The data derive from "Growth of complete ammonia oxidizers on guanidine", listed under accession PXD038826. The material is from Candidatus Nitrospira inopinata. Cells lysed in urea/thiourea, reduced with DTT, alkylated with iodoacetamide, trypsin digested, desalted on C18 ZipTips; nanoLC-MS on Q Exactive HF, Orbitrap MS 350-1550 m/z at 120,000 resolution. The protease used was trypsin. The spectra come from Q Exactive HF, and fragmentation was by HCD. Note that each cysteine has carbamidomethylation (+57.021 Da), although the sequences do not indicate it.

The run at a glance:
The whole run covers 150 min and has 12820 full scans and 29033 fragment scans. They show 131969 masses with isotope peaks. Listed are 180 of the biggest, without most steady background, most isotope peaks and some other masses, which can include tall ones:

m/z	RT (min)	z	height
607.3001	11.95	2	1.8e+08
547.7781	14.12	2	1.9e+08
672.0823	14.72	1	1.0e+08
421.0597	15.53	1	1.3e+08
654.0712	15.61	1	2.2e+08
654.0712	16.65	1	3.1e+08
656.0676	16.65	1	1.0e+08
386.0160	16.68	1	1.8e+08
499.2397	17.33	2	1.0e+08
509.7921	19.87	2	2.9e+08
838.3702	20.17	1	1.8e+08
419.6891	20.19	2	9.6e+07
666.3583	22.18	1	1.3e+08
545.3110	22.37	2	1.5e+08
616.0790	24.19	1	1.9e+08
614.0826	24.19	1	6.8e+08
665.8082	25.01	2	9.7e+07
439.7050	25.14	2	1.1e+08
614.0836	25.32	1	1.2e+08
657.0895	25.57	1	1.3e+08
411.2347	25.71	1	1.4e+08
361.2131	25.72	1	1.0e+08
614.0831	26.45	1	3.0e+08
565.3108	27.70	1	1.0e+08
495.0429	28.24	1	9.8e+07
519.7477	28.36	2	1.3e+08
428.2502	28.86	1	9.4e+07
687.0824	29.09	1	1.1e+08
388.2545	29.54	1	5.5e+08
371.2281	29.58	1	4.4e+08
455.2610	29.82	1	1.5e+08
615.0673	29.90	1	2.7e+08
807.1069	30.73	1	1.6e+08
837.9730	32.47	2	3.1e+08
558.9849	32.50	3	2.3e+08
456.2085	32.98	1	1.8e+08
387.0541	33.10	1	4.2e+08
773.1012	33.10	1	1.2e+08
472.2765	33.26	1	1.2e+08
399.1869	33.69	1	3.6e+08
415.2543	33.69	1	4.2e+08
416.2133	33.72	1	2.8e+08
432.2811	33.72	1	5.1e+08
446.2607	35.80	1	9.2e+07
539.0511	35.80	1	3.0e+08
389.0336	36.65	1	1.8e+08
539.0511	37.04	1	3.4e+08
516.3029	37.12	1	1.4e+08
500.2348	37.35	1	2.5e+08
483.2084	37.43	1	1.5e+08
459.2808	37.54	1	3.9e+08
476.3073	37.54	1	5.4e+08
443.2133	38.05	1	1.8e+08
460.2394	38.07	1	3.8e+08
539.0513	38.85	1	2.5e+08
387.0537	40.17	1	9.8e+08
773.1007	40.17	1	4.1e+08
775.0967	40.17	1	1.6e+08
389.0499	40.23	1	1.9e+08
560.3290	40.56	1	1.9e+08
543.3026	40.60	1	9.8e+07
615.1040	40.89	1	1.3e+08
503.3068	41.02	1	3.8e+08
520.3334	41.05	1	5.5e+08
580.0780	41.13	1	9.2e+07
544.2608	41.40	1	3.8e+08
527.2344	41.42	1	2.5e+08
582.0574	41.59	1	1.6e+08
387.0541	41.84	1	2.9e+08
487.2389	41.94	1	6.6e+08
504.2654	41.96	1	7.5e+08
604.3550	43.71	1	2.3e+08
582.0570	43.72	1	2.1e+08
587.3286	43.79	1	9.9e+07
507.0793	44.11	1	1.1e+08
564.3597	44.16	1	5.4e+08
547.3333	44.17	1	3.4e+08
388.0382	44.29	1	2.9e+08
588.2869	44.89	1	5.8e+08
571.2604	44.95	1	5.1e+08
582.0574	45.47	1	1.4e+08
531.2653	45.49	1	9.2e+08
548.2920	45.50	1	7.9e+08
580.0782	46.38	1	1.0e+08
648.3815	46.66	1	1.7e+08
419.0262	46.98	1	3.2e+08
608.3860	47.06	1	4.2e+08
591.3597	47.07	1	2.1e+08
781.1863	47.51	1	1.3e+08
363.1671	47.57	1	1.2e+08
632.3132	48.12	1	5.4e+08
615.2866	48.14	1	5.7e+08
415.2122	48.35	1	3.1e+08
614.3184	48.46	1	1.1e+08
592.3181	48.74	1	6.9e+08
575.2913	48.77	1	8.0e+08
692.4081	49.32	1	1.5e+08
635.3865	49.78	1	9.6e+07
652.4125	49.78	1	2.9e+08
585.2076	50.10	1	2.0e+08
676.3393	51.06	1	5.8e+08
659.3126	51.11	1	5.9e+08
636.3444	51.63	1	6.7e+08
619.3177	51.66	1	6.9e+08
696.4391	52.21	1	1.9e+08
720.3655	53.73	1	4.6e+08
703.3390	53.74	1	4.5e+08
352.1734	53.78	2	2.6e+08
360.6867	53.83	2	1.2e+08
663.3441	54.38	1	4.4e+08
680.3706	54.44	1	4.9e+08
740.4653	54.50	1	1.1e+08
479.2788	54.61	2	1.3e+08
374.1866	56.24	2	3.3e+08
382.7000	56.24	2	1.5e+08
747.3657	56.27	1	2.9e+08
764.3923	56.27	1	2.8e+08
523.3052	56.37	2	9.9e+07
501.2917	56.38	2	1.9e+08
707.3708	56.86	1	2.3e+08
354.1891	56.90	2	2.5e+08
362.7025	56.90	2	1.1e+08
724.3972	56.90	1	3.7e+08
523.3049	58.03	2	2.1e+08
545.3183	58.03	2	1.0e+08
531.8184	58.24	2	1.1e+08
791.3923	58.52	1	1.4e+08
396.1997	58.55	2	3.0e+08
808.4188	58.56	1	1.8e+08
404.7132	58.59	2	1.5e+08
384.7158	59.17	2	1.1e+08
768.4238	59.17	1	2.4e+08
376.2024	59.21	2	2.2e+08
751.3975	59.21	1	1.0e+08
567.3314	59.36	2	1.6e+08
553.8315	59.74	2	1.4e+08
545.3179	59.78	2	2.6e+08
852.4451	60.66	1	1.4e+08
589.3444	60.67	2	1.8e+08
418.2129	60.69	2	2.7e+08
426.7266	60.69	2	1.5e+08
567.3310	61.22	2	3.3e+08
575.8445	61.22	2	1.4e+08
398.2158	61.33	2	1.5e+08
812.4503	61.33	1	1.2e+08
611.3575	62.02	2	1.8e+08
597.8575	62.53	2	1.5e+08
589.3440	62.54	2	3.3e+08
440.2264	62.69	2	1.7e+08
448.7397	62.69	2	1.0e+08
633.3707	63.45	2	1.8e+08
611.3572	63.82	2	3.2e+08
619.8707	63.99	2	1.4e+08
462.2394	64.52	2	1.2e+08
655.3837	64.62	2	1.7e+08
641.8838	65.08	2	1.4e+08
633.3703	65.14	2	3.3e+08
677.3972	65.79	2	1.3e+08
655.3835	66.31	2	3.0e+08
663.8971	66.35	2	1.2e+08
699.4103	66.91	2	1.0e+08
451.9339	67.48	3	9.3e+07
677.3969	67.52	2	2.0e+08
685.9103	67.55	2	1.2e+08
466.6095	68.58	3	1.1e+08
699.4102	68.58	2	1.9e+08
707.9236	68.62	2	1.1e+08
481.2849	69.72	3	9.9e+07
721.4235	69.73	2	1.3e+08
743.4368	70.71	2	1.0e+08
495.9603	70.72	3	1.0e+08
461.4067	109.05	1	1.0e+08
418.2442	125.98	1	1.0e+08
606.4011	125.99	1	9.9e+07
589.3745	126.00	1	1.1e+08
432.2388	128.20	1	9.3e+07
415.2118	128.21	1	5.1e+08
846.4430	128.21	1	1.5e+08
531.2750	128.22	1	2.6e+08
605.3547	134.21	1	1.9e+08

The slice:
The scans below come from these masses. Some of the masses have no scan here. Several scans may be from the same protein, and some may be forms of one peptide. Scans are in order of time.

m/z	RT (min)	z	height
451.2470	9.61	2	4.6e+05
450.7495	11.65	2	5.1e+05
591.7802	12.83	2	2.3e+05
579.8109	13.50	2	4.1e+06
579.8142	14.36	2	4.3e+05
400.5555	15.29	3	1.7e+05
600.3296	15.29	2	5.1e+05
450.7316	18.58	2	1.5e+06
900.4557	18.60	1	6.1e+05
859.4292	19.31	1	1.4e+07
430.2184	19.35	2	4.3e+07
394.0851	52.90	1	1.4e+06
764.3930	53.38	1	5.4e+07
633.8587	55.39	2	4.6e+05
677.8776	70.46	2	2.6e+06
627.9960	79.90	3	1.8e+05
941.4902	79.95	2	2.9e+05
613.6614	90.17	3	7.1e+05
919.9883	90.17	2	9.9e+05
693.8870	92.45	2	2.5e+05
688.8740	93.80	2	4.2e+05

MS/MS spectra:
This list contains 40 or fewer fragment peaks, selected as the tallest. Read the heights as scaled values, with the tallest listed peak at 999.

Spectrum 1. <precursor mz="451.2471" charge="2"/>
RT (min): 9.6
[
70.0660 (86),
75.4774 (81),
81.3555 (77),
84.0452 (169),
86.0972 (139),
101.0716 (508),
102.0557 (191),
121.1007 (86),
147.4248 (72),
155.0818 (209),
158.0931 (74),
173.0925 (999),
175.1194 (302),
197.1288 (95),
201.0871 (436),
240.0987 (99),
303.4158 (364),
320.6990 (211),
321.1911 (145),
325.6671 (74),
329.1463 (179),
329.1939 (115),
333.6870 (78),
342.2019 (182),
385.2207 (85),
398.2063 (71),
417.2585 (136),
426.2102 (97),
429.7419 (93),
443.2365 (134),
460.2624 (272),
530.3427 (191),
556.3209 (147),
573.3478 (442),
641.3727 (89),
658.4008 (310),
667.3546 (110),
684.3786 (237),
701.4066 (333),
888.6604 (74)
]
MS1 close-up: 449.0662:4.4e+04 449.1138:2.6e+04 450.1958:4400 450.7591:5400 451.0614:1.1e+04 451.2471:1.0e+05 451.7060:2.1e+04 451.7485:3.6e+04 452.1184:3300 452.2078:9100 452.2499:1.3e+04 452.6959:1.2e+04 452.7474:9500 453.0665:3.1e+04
What it could be:
1) AEQLNK[+43.0058]R (high, 90%)
Interpreted peaks: imm. E-18 (84.05), imm. L/I (86.10), imm. Q (101.07), imm. E (102.06), y1-17 (158.09), a2 (173.09), y1 (175.12), b2 (201.09), b3 (329.15), y2-17 (329.19), y3-17 (443.24), y3 (460.26), y4-17 (556.32), y4 (573.35), y5-17 (684.38), y5 (701.41)

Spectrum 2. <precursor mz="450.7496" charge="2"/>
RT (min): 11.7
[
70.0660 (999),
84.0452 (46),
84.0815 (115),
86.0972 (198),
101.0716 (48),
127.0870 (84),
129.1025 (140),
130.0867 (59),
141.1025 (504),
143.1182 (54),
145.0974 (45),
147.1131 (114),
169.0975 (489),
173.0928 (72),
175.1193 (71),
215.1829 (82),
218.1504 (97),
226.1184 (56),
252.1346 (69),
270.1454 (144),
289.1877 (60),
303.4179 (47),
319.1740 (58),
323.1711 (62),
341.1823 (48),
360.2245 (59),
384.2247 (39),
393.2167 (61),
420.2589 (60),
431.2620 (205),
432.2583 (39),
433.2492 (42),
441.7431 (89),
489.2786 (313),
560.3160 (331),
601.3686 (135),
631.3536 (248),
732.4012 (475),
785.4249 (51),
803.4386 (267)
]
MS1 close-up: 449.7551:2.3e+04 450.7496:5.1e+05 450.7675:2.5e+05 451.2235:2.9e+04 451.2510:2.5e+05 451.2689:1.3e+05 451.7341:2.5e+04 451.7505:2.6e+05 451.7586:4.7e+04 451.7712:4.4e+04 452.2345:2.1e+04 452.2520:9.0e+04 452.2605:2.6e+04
What it could be:
1) PATAAGLSGR (very high, 99%)
Interpreted peaks: imm. P (70.07), imm. L/I (86.10), a2 (141.10), int. AT-28 (145.10), b2 (169.10), int. AT (173.09), y1 (175.12), b3-18 (252.13), b3 (270.15), y3 (319.17), b4-18 (323.17), b4 (341.18), y9-18(2+) (393.22), y4 (432.26), precursor-18(2+) (441.74), y5 (489.28), y6 (560.32), y7 (631.35), y8 (732.40), y9-18 (785.42), y9 (803.44)

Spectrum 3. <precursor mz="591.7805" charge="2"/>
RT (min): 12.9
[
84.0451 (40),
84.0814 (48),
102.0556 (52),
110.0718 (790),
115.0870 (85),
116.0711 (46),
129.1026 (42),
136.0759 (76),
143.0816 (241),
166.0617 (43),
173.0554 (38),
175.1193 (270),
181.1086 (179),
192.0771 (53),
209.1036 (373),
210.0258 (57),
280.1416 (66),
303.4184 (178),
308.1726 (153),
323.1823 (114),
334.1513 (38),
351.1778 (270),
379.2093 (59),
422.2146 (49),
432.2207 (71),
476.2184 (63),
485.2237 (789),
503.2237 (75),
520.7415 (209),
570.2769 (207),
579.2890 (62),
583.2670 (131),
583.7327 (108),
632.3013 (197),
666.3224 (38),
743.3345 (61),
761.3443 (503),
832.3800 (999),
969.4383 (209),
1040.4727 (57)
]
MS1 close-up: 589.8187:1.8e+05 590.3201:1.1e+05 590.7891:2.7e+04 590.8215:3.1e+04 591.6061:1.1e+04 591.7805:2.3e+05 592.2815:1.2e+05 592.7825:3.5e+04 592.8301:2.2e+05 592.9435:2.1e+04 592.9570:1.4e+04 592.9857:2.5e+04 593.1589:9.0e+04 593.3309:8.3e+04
What it could be:
1) [+43.0058]-VAHAEAEQER (high, 90%)
Interpreted peaks: imm. E-18 (84.05), imm. E (102.06), imm. H (110.07), a1 (115.09), b1 (143.08), y1 (175.12), int. AH-28 (181.11), int. AH (209.10), int. AHA (280.14), a3 (323.18), b3 (351.18), b4 (422.21), y3 (432.22), y8-18(2+) (476.22), y8(2+) (485.22), y9(2+) (520.74), precursor-17(2+) (583.27), y5 (632.30), y6-18 (743.33), y6 (761.34), y7 (832.38), y8 (969.44), y9 (1040.47)

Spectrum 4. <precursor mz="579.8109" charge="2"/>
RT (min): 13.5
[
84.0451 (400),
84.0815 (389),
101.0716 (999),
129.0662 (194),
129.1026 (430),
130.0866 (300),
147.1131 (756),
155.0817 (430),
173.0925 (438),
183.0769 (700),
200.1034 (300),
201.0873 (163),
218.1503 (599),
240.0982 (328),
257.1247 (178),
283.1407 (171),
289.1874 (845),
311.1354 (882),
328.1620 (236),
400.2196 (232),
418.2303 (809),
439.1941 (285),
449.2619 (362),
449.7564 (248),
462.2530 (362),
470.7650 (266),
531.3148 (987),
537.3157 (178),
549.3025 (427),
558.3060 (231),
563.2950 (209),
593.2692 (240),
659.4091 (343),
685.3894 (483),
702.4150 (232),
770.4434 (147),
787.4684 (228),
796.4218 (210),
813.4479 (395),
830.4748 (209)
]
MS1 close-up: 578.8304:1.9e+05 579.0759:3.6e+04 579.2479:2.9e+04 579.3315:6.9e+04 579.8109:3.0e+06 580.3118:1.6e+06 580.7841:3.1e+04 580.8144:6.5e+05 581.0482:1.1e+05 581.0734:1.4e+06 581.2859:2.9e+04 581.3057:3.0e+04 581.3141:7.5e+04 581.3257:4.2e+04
What it could be:
1) EAQQK[+43.0058]LEAAK (high, 90%)
Interpreted peaks: imm. E-18 (84.05), imm. K-17 (84.08), imm. Q (101.07), y1-18 (129.10), y1-17 (130.09), y1 (147.11), a2 (173.09), b2-18 (183.08), int. AQ (200.10), b2 (201.09), y2 (218.15), int. QQ (257.12), y3 (289.19), b3-18 (311.14), int. AQQ (328.16), y4-18 (400.22), y4 (418.23), b4-18 (439.19), y8-18(2+) (470.77), y5 (531.31), y6-17 (685.39), y6 (702.42), y7-17 (813.45), y7 (830.47)

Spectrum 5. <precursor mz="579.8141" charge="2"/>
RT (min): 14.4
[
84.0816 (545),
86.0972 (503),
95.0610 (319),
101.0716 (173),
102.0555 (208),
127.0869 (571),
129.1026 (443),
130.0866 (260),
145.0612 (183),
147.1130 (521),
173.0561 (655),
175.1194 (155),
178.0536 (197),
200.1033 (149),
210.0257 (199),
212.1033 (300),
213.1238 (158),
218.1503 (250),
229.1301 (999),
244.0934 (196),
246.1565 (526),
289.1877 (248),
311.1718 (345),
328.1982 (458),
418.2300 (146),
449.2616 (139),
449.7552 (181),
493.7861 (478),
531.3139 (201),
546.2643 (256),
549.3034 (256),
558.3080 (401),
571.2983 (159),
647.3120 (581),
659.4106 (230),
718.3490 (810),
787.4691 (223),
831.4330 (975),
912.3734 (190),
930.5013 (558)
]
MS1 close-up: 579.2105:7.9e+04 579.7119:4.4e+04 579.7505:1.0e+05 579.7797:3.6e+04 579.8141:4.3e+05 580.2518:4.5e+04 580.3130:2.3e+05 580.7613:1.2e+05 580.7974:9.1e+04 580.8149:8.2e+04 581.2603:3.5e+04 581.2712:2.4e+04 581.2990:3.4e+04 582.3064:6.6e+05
The same precursor as scan 4. A modification may sit on another residue here, which would move the fragments between the two sites. Recurring here: that scan's y1, y2, y3, y4 and y5.
What it could be:
1) [+43.0058]-EAQQKLEAAK (high, 90%)
Interpreted peaks: imm. K-17 (84.08), imm. L/I (86.10), imm. Q (101.07), imm. E (102.06), y1-18 (129.10), y1-17 (130.09), a1 (145.06), y1 (147.11), b1 (173.06), y2 (218.15), b2 (244.09), y3 (289.19), y4 (418.23), y8-18(2+) (449.26), y8-17(2+) (449.76), y9(2+) (493.79), y5 (531.31), precursor-17(2+) (571.30), y6 (659.41), y7 (787.47)

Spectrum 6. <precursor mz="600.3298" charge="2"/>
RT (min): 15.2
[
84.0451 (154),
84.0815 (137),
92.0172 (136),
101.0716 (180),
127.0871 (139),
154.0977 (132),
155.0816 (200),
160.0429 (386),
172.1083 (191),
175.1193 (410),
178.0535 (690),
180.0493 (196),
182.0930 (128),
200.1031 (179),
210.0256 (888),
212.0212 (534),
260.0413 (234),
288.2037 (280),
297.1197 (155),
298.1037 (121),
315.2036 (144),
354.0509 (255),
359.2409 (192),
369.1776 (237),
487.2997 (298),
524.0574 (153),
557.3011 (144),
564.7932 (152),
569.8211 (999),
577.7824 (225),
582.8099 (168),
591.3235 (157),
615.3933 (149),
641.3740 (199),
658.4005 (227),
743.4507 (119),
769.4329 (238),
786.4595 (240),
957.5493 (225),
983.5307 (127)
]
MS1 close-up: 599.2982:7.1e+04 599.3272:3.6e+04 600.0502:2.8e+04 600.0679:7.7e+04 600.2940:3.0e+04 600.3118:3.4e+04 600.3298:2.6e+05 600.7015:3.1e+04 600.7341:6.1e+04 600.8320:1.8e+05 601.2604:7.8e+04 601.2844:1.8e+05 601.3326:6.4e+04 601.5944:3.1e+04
What it could be:
1) QADVQK[+43.0058]QALR (high, 90%)
Interpreted peaks: imm. Q-17 (84.05), a1 (101.07), a2 (172.11), y1 (175.12), b2-18 (182.09), b2 (200.10), y2 (288.20), b3-18 (297.12), b3-17 (298.10), y3 (359.24), y4 (487.30), precursor-18(2+) (591.32), y5-17 (641.37), y5 (658.40), y6-17 (769.43), y6 (786.46), y8-17 (983.53)

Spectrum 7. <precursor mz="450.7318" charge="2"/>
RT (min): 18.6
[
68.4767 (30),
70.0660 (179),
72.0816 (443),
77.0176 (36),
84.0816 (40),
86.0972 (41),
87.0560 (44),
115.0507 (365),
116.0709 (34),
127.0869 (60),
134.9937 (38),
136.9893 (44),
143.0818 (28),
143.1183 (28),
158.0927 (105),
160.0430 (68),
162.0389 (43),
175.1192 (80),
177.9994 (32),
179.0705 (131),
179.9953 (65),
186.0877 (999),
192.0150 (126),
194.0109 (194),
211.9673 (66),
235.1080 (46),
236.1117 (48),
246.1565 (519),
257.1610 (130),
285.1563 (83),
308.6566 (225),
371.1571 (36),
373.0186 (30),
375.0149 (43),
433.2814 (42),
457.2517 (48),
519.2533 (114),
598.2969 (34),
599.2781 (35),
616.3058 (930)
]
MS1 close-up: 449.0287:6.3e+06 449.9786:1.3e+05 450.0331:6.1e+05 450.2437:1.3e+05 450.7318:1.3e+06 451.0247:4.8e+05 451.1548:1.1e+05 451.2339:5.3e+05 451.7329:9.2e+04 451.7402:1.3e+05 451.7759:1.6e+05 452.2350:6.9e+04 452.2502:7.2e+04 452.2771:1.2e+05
What it could be:
1) [+43.0058]-AAVPSADAR (high, 85%)
Interpreted peaks: imm. P (70.07), imm. V (72.08), a1 (87.06), b1 (115.05), a2 (158.09), y1 (175.12), b2 (186.09), y2 (246.16), a3 (257.16), b3 (285.16), y6(2+) (308.66), int. PSAD (371.16), y5 (519.25), y6-18 (598.30), y6-17 (599.28), y6 (616.31)

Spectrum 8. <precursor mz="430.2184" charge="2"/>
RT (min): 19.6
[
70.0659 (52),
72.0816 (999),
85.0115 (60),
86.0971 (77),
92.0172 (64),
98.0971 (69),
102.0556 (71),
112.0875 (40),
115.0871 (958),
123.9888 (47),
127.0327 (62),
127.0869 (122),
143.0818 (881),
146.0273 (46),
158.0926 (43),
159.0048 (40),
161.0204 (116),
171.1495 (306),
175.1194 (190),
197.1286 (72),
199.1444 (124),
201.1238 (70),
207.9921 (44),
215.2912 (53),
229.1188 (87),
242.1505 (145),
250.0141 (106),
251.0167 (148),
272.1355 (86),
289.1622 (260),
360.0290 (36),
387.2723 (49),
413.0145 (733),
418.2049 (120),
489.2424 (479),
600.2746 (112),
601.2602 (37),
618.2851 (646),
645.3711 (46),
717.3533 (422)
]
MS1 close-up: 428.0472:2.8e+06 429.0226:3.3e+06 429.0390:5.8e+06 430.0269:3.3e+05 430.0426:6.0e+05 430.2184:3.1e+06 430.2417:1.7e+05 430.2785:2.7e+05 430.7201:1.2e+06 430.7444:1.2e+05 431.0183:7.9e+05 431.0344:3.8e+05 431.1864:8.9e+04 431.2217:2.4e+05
What it could be:
1) [+43.0058]-VVEAENR (high, 85%)
Interpreted peaks: imm. V (72.08), imm. E (102.06), imm. R-17 (112.09), a1 (115.09), b1 (143.08), y1-17 (158.09), y1 (175.12), int. VE-28 (201.12), int. VE (229.12), b2 (242.15), y2-17 (272.14), y2 (289.16), y3 (418.20), y4 (489.24), y5-18 (600.27), y5-17 (601.26), y5 (618.29), y6 (717.35)

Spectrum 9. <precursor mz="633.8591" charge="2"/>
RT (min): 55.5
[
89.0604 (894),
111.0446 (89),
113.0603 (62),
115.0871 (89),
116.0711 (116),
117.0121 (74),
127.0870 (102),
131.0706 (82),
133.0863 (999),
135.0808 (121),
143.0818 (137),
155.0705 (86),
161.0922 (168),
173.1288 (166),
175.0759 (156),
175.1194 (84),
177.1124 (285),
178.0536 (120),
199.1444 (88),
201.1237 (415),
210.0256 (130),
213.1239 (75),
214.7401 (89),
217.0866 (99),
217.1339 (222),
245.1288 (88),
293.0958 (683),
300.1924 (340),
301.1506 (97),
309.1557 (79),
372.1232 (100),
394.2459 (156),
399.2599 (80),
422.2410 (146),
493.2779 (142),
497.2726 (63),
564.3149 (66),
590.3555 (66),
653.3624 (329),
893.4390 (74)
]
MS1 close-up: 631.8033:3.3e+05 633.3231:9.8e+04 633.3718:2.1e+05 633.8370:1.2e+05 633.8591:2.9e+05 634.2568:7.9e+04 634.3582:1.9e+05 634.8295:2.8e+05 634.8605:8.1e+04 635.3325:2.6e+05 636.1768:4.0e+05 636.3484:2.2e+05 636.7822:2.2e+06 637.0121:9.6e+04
What it could be:
1) SLVVSQPGPGIAAA (moderate, 75%)
Interpreted peaks: y2-18 (143.08), y2 (161.09), a2 (173.13), b2 (201.12), b3 (300.19), int. PGPG (309.16), b4 (399.26), int. PGPGI (422.24), int. PGPGIA (493.28), y8 (653.36)

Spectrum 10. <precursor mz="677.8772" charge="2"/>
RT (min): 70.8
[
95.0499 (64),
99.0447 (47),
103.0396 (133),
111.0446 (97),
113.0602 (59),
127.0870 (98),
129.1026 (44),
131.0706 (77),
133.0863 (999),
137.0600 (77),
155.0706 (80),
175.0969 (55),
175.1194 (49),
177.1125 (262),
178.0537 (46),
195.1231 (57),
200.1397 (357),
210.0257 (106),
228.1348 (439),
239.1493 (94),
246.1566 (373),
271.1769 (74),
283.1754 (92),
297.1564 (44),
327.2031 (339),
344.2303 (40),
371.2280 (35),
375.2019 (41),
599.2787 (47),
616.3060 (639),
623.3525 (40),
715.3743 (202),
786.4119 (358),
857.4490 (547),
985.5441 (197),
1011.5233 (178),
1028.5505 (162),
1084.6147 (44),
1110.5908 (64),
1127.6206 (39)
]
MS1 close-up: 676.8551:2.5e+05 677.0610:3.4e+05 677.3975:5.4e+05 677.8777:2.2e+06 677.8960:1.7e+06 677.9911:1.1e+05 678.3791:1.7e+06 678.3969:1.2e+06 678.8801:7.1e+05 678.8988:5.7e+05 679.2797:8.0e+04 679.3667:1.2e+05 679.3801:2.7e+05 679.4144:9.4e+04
Compared with scan 7, this peptide measures about 454.29 Da heavier. Recurring here: that scan's y1, y2 and y6.
What it could be:
1) NLVK[+43.0058]AAVPSADAR (high, 90%)
Interpreted peaks: y1 (175.12), a2 (200.14), b2 (228.13), y2 (246.16), int. VK[+43.0058] (271.18), b3 (327.20), y6-17 (599.28), y6 (616.31), b6-17 (623.35), y7 (715.37), y8 (786.41), y9 (857.45), y10-17 (1011.52), y10 (1028.55), y11-17 (1110.59), y11 (1127.62)

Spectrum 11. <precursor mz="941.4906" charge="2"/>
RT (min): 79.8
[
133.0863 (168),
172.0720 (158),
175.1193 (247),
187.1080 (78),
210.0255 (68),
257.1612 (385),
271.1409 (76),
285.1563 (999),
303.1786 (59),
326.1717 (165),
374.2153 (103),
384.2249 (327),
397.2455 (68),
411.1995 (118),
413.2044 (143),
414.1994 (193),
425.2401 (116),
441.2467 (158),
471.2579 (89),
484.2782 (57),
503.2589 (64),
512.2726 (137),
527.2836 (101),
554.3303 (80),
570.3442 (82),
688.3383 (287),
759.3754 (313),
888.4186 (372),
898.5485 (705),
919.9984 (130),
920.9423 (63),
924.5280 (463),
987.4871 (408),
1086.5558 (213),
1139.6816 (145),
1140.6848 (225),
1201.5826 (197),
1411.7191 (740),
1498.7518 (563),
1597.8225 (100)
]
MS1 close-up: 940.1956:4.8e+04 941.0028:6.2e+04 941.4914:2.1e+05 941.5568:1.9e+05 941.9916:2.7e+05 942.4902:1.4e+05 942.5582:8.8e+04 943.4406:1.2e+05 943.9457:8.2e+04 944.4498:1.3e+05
What it could be:
1) [+43.0058]-AGLVSPLDVVEAGQEAQR (high, 90%)
Interpreted peaks: b2 (172.07), y1 (175.12), int. VS (187.11), a3 (257.16), b3 (285.16), y2 (303.18), int. PLD (326.17), y3 (374.22), b4 (384.22), int. LVSP (397.25), int. SPLD (413.20), int. PLDV (425.24), b5 (471.26), y4 (503.26), y6 (688.34), y7 (759.38), y8 (888.42), y9 (987.49), y10 (1086.56), y11 (1201.58), y13 (1411.72), y14 (1498.75), y15 (1597.82)

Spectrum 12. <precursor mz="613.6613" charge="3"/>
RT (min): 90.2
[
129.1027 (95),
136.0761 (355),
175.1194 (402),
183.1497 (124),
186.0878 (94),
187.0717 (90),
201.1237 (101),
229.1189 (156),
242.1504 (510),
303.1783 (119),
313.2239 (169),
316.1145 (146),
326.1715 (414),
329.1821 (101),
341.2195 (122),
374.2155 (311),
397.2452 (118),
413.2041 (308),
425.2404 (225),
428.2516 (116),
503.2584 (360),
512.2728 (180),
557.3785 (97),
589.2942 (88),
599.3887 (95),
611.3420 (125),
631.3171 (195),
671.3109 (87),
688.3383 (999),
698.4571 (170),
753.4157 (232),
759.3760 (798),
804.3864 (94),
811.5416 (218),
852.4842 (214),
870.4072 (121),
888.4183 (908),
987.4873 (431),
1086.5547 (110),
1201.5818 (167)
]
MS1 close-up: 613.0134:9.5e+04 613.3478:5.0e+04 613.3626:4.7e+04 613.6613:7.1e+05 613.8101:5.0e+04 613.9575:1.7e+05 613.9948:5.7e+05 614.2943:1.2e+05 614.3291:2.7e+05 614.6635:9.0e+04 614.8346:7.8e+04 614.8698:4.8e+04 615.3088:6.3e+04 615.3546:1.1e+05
Against scan 11, the neutral mass is about 43.00 Da lighter. The peaks in common include that scan's y3, y4, y6, y7, y8, y9, y10 and y11. Shifted by that mass: scan 11's b3 to 242.15, b4 to 341.22, b5 to 428.25.
What it could be:
1) AGLVSPLDVVEAGQEAQR (very high, 99%)
Interpreted peaks: y1 (175.12), int. GQ (186.09), int. LD-28 (201.12), int. LD (229.12), b3 (242.15), y2 (303.18), a4 (313.22), int. PLD (326.17), b4 (341.22), y3 (374.22), int. LVSP (397.25), int. SPLD (413.20), int. PLDV (425.24), b5 (428.25), y4 (503.26), y5 (631.32), y6-17 (671.31), y6 (688.34), b8 (753.42), y7 (759.38), b9 (852.48), y8-18 (870.41), y8 (888.42), y9 (987.49), y10 (1086.55), y11 (1201.58)

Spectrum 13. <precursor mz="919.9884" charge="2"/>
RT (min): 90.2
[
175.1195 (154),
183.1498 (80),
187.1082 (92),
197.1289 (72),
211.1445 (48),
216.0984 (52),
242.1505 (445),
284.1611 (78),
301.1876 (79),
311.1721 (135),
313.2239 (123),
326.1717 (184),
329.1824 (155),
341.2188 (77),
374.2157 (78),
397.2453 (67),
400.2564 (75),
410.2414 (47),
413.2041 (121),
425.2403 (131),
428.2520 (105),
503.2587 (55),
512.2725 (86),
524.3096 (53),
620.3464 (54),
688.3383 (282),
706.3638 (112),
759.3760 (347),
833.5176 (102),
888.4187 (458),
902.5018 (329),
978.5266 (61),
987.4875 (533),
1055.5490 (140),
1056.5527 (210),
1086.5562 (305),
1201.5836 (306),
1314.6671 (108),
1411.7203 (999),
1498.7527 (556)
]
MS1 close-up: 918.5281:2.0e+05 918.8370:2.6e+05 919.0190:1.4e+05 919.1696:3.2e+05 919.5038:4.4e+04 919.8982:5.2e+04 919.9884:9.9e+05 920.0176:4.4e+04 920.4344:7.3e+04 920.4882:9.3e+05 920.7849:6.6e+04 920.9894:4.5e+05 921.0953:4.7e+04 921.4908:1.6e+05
Same neutral mass as scan 12, at another charge and at about the same time. The peaks in common include scan 12's y3, y4, y6, y7, y8, y9, y10 and y11.
What it could be:
1) AGLVSPLDVVEAGQEAQR (very high, 99%)
Interpreted peaks: y1 (175.12), int. PL-28 (183.15), int. VS (187.11), int. PL (211.14), b3 (242.15), int. VSP (284.16), a4 (313.22), int. PLD (326.17), b4 (341.22), y3 (374.22), int. LVSP (397.25), a5 (400.26), b5-18 (410.24), int. SPLD (413.20), int. PLDV (425.24), b5 (428.25), y4 (503.26), int. PLDVV (524.31), y6 (688.34), y13(2+) (706.36), y7 (759.38), y8 (888.42), y9 (987.49), y10 (1086.56), y11 (1201.58), y12 (1314.67), y13 (1411.72), y14 (1498.75)

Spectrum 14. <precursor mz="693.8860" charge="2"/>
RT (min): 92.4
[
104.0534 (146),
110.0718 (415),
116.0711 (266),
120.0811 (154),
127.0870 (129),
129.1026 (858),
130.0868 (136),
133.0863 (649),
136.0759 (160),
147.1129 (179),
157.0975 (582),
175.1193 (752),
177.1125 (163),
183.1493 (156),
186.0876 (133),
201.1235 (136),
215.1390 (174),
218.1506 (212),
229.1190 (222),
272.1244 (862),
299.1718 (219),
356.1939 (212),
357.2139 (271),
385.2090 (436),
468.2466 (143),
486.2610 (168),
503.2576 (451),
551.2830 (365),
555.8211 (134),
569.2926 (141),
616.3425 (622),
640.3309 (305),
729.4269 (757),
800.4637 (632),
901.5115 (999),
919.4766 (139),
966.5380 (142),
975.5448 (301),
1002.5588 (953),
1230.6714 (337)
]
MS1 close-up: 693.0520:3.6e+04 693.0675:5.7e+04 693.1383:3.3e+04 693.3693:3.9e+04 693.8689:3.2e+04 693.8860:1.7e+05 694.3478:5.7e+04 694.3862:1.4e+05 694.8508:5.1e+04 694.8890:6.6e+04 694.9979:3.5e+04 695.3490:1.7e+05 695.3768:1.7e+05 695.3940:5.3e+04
What it could be:
1) [+43.0058]-IDLTTALLNVDR (high, 90%)
Interpreted peaks: a1 (129.10), b1 (157.10), y1 (175.12), int. DL-28 (201.12), int. LT (215.14), int. DL (229.12), b2 (272.12), a3 (357.21), b3 (385.21), b4-18 (468.25), b4 (486.26), y4 (503.26), b5-18 (569.29), y5 (616.34), b6-18 (640.33), y6 (729.43), y7 (800.46), y8 (901.51), y9 (1002.56), y11 (1230.67)

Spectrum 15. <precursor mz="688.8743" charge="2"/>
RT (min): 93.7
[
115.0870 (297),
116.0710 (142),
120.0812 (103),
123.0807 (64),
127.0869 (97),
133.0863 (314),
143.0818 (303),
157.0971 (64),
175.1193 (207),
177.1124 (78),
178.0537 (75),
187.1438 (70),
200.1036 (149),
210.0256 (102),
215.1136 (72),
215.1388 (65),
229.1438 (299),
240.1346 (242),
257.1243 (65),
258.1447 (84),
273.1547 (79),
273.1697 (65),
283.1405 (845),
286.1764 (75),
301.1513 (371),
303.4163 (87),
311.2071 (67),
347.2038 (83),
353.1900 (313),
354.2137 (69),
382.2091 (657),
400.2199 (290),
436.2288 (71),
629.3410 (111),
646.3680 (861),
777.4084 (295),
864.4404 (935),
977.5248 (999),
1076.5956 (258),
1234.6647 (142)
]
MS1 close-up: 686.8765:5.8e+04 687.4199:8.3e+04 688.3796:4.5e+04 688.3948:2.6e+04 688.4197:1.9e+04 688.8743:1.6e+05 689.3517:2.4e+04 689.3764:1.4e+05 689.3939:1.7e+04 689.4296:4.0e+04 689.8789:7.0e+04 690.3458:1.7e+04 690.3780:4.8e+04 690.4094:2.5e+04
What it could be:
1) [+43.0058]-VGTVLSMPLFNR (high, 90%)
Interpreted peaks: a1 (115.09), imm. F (120.08), b1 (143.08), y1 (175.12), b2 (200.10), int. GTV-18 (240.13), int. GTV (258.14), a3 (273.15), b3-18 (283.14), b3 (301.15), b4-18 (382.21), b4 (400.22), y3 (436.23), y5-17 (629.34), y5 (646.37), y6 (777.41), y7 (864.44), y8 (977.52), y9 (1076.60), y11 (1234.66)

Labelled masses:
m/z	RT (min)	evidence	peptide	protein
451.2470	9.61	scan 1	AEQLNK[+43.0058]R	Putative Efflux transporter, membrane fusion protein (A0A0S4KQK5)
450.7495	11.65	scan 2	PATAAGLSGR	Putative Outer membrane efflux protein (A0A0S4KQM6)
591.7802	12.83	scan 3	[+43.0058]-VAHAEAEQER	Putative Outer membrane efflux protein (A0A0S4KQM6)
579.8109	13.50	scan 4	EAQQK[+43.0058]LEAAK	Putative Efflux transporter, membrane fusion protein (A0A0S4KQK5)
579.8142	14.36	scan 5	[+43.0058]-EAQQKLEAAK	Putative Efflux transporter, membrane fusion protein (A0A0S4KQK5)
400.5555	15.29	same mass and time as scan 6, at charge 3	QADVQK[+43.0058]QALR	Putative Outer membrane efflux protein (A0A0S4KQM6)
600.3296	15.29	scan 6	QADVQK[+43.0058]QALR	Putative Outer membrane efflux protein (A0A0S4KQM6)
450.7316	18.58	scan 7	[+43.0058]-AAVPSADAR	Putative Efflux transporter, membrane fusion protein (A0A0S4KQK5)
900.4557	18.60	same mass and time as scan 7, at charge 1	[+43.0058]-AAVPSADAR	Putative Efflux transporter, membrane fusion protein (A0A0S4KQK5)
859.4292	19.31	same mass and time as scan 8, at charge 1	[+43.0058]-VVEAENR	Putative Efflux transporter, membrane fusion protein (A0A0S4KQK5)
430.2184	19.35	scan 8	[+43.0058]-VVEAENR	Putative Efflux transporter, membrane fusion protein (A0A0S4KQK5)
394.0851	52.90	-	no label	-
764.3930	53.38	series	likely a PEG-type polymer or detergent, in a series 44.026 Da apart in neutral mass	-
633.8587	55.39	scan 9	SLVVSQPGPGIAAA (uncertain)	Putative Efflux transporter, membrane fusion protein (A0A0S4KQK5), if the peptide is right
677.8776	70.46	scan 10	NLVK[+43.0058]AAVPSADAR	Putative Efflux transporter, membrane fusion protein (A0A0S4KQK5)
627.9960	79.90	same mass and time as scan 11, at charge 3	[+43.0058]-AGLVSPLDVVEAGQEAQR	Putative Outer membrane efflux protein (A0A0S4KQM6)
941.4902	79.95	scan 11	[+43.0058]-AGLVSPLDVVEAGQEAQR	Putative Outer membrane efflux protein (A0A0S4KQM6)
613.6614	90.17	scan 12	AGLVSPLDVVEAGQEAQR	Putative Outer membrane efflux protein (A0A0S4KQM6)
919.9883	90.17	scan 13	AGLVSPLDVVEAGQEAQR	Putative Outer membrane efflux protein (A0A0S4KQM6)
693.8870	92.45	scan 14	[+43.0058]-IDLTTALLNVDR	Putative Efflux transporter, membrane fusion protein (A0A0S4KQK5)
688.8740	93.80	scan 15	[+43.0058]-VGTVLSMPLFNR	Putative Outer membrane efflux protein (A0A0S4KQM6)

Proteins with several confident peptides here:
- Scans 1, 4, 5, 7, 8, 10 and 14: 6 peptides of Putative Efflux transporter, membrane fusion protein (NITINOP_0488, A0A0S4KQK5, Candidatus Nitrospira). These scans cover residues 155-161, 167-186 and 189-210 of its 480 residues. Scan 9 may belong here too.
- Scans 2, 3, 6, 11, 12, 13 and 15: 5 peptides of Putative Outer membrane efflux protein (NITINOP_0490, A0A0S4KQM6, Candidatus Nitrospira). These scans cover residues 227-236, 251-268, 380-391, 397-406 and 517-526 of its 532 residues.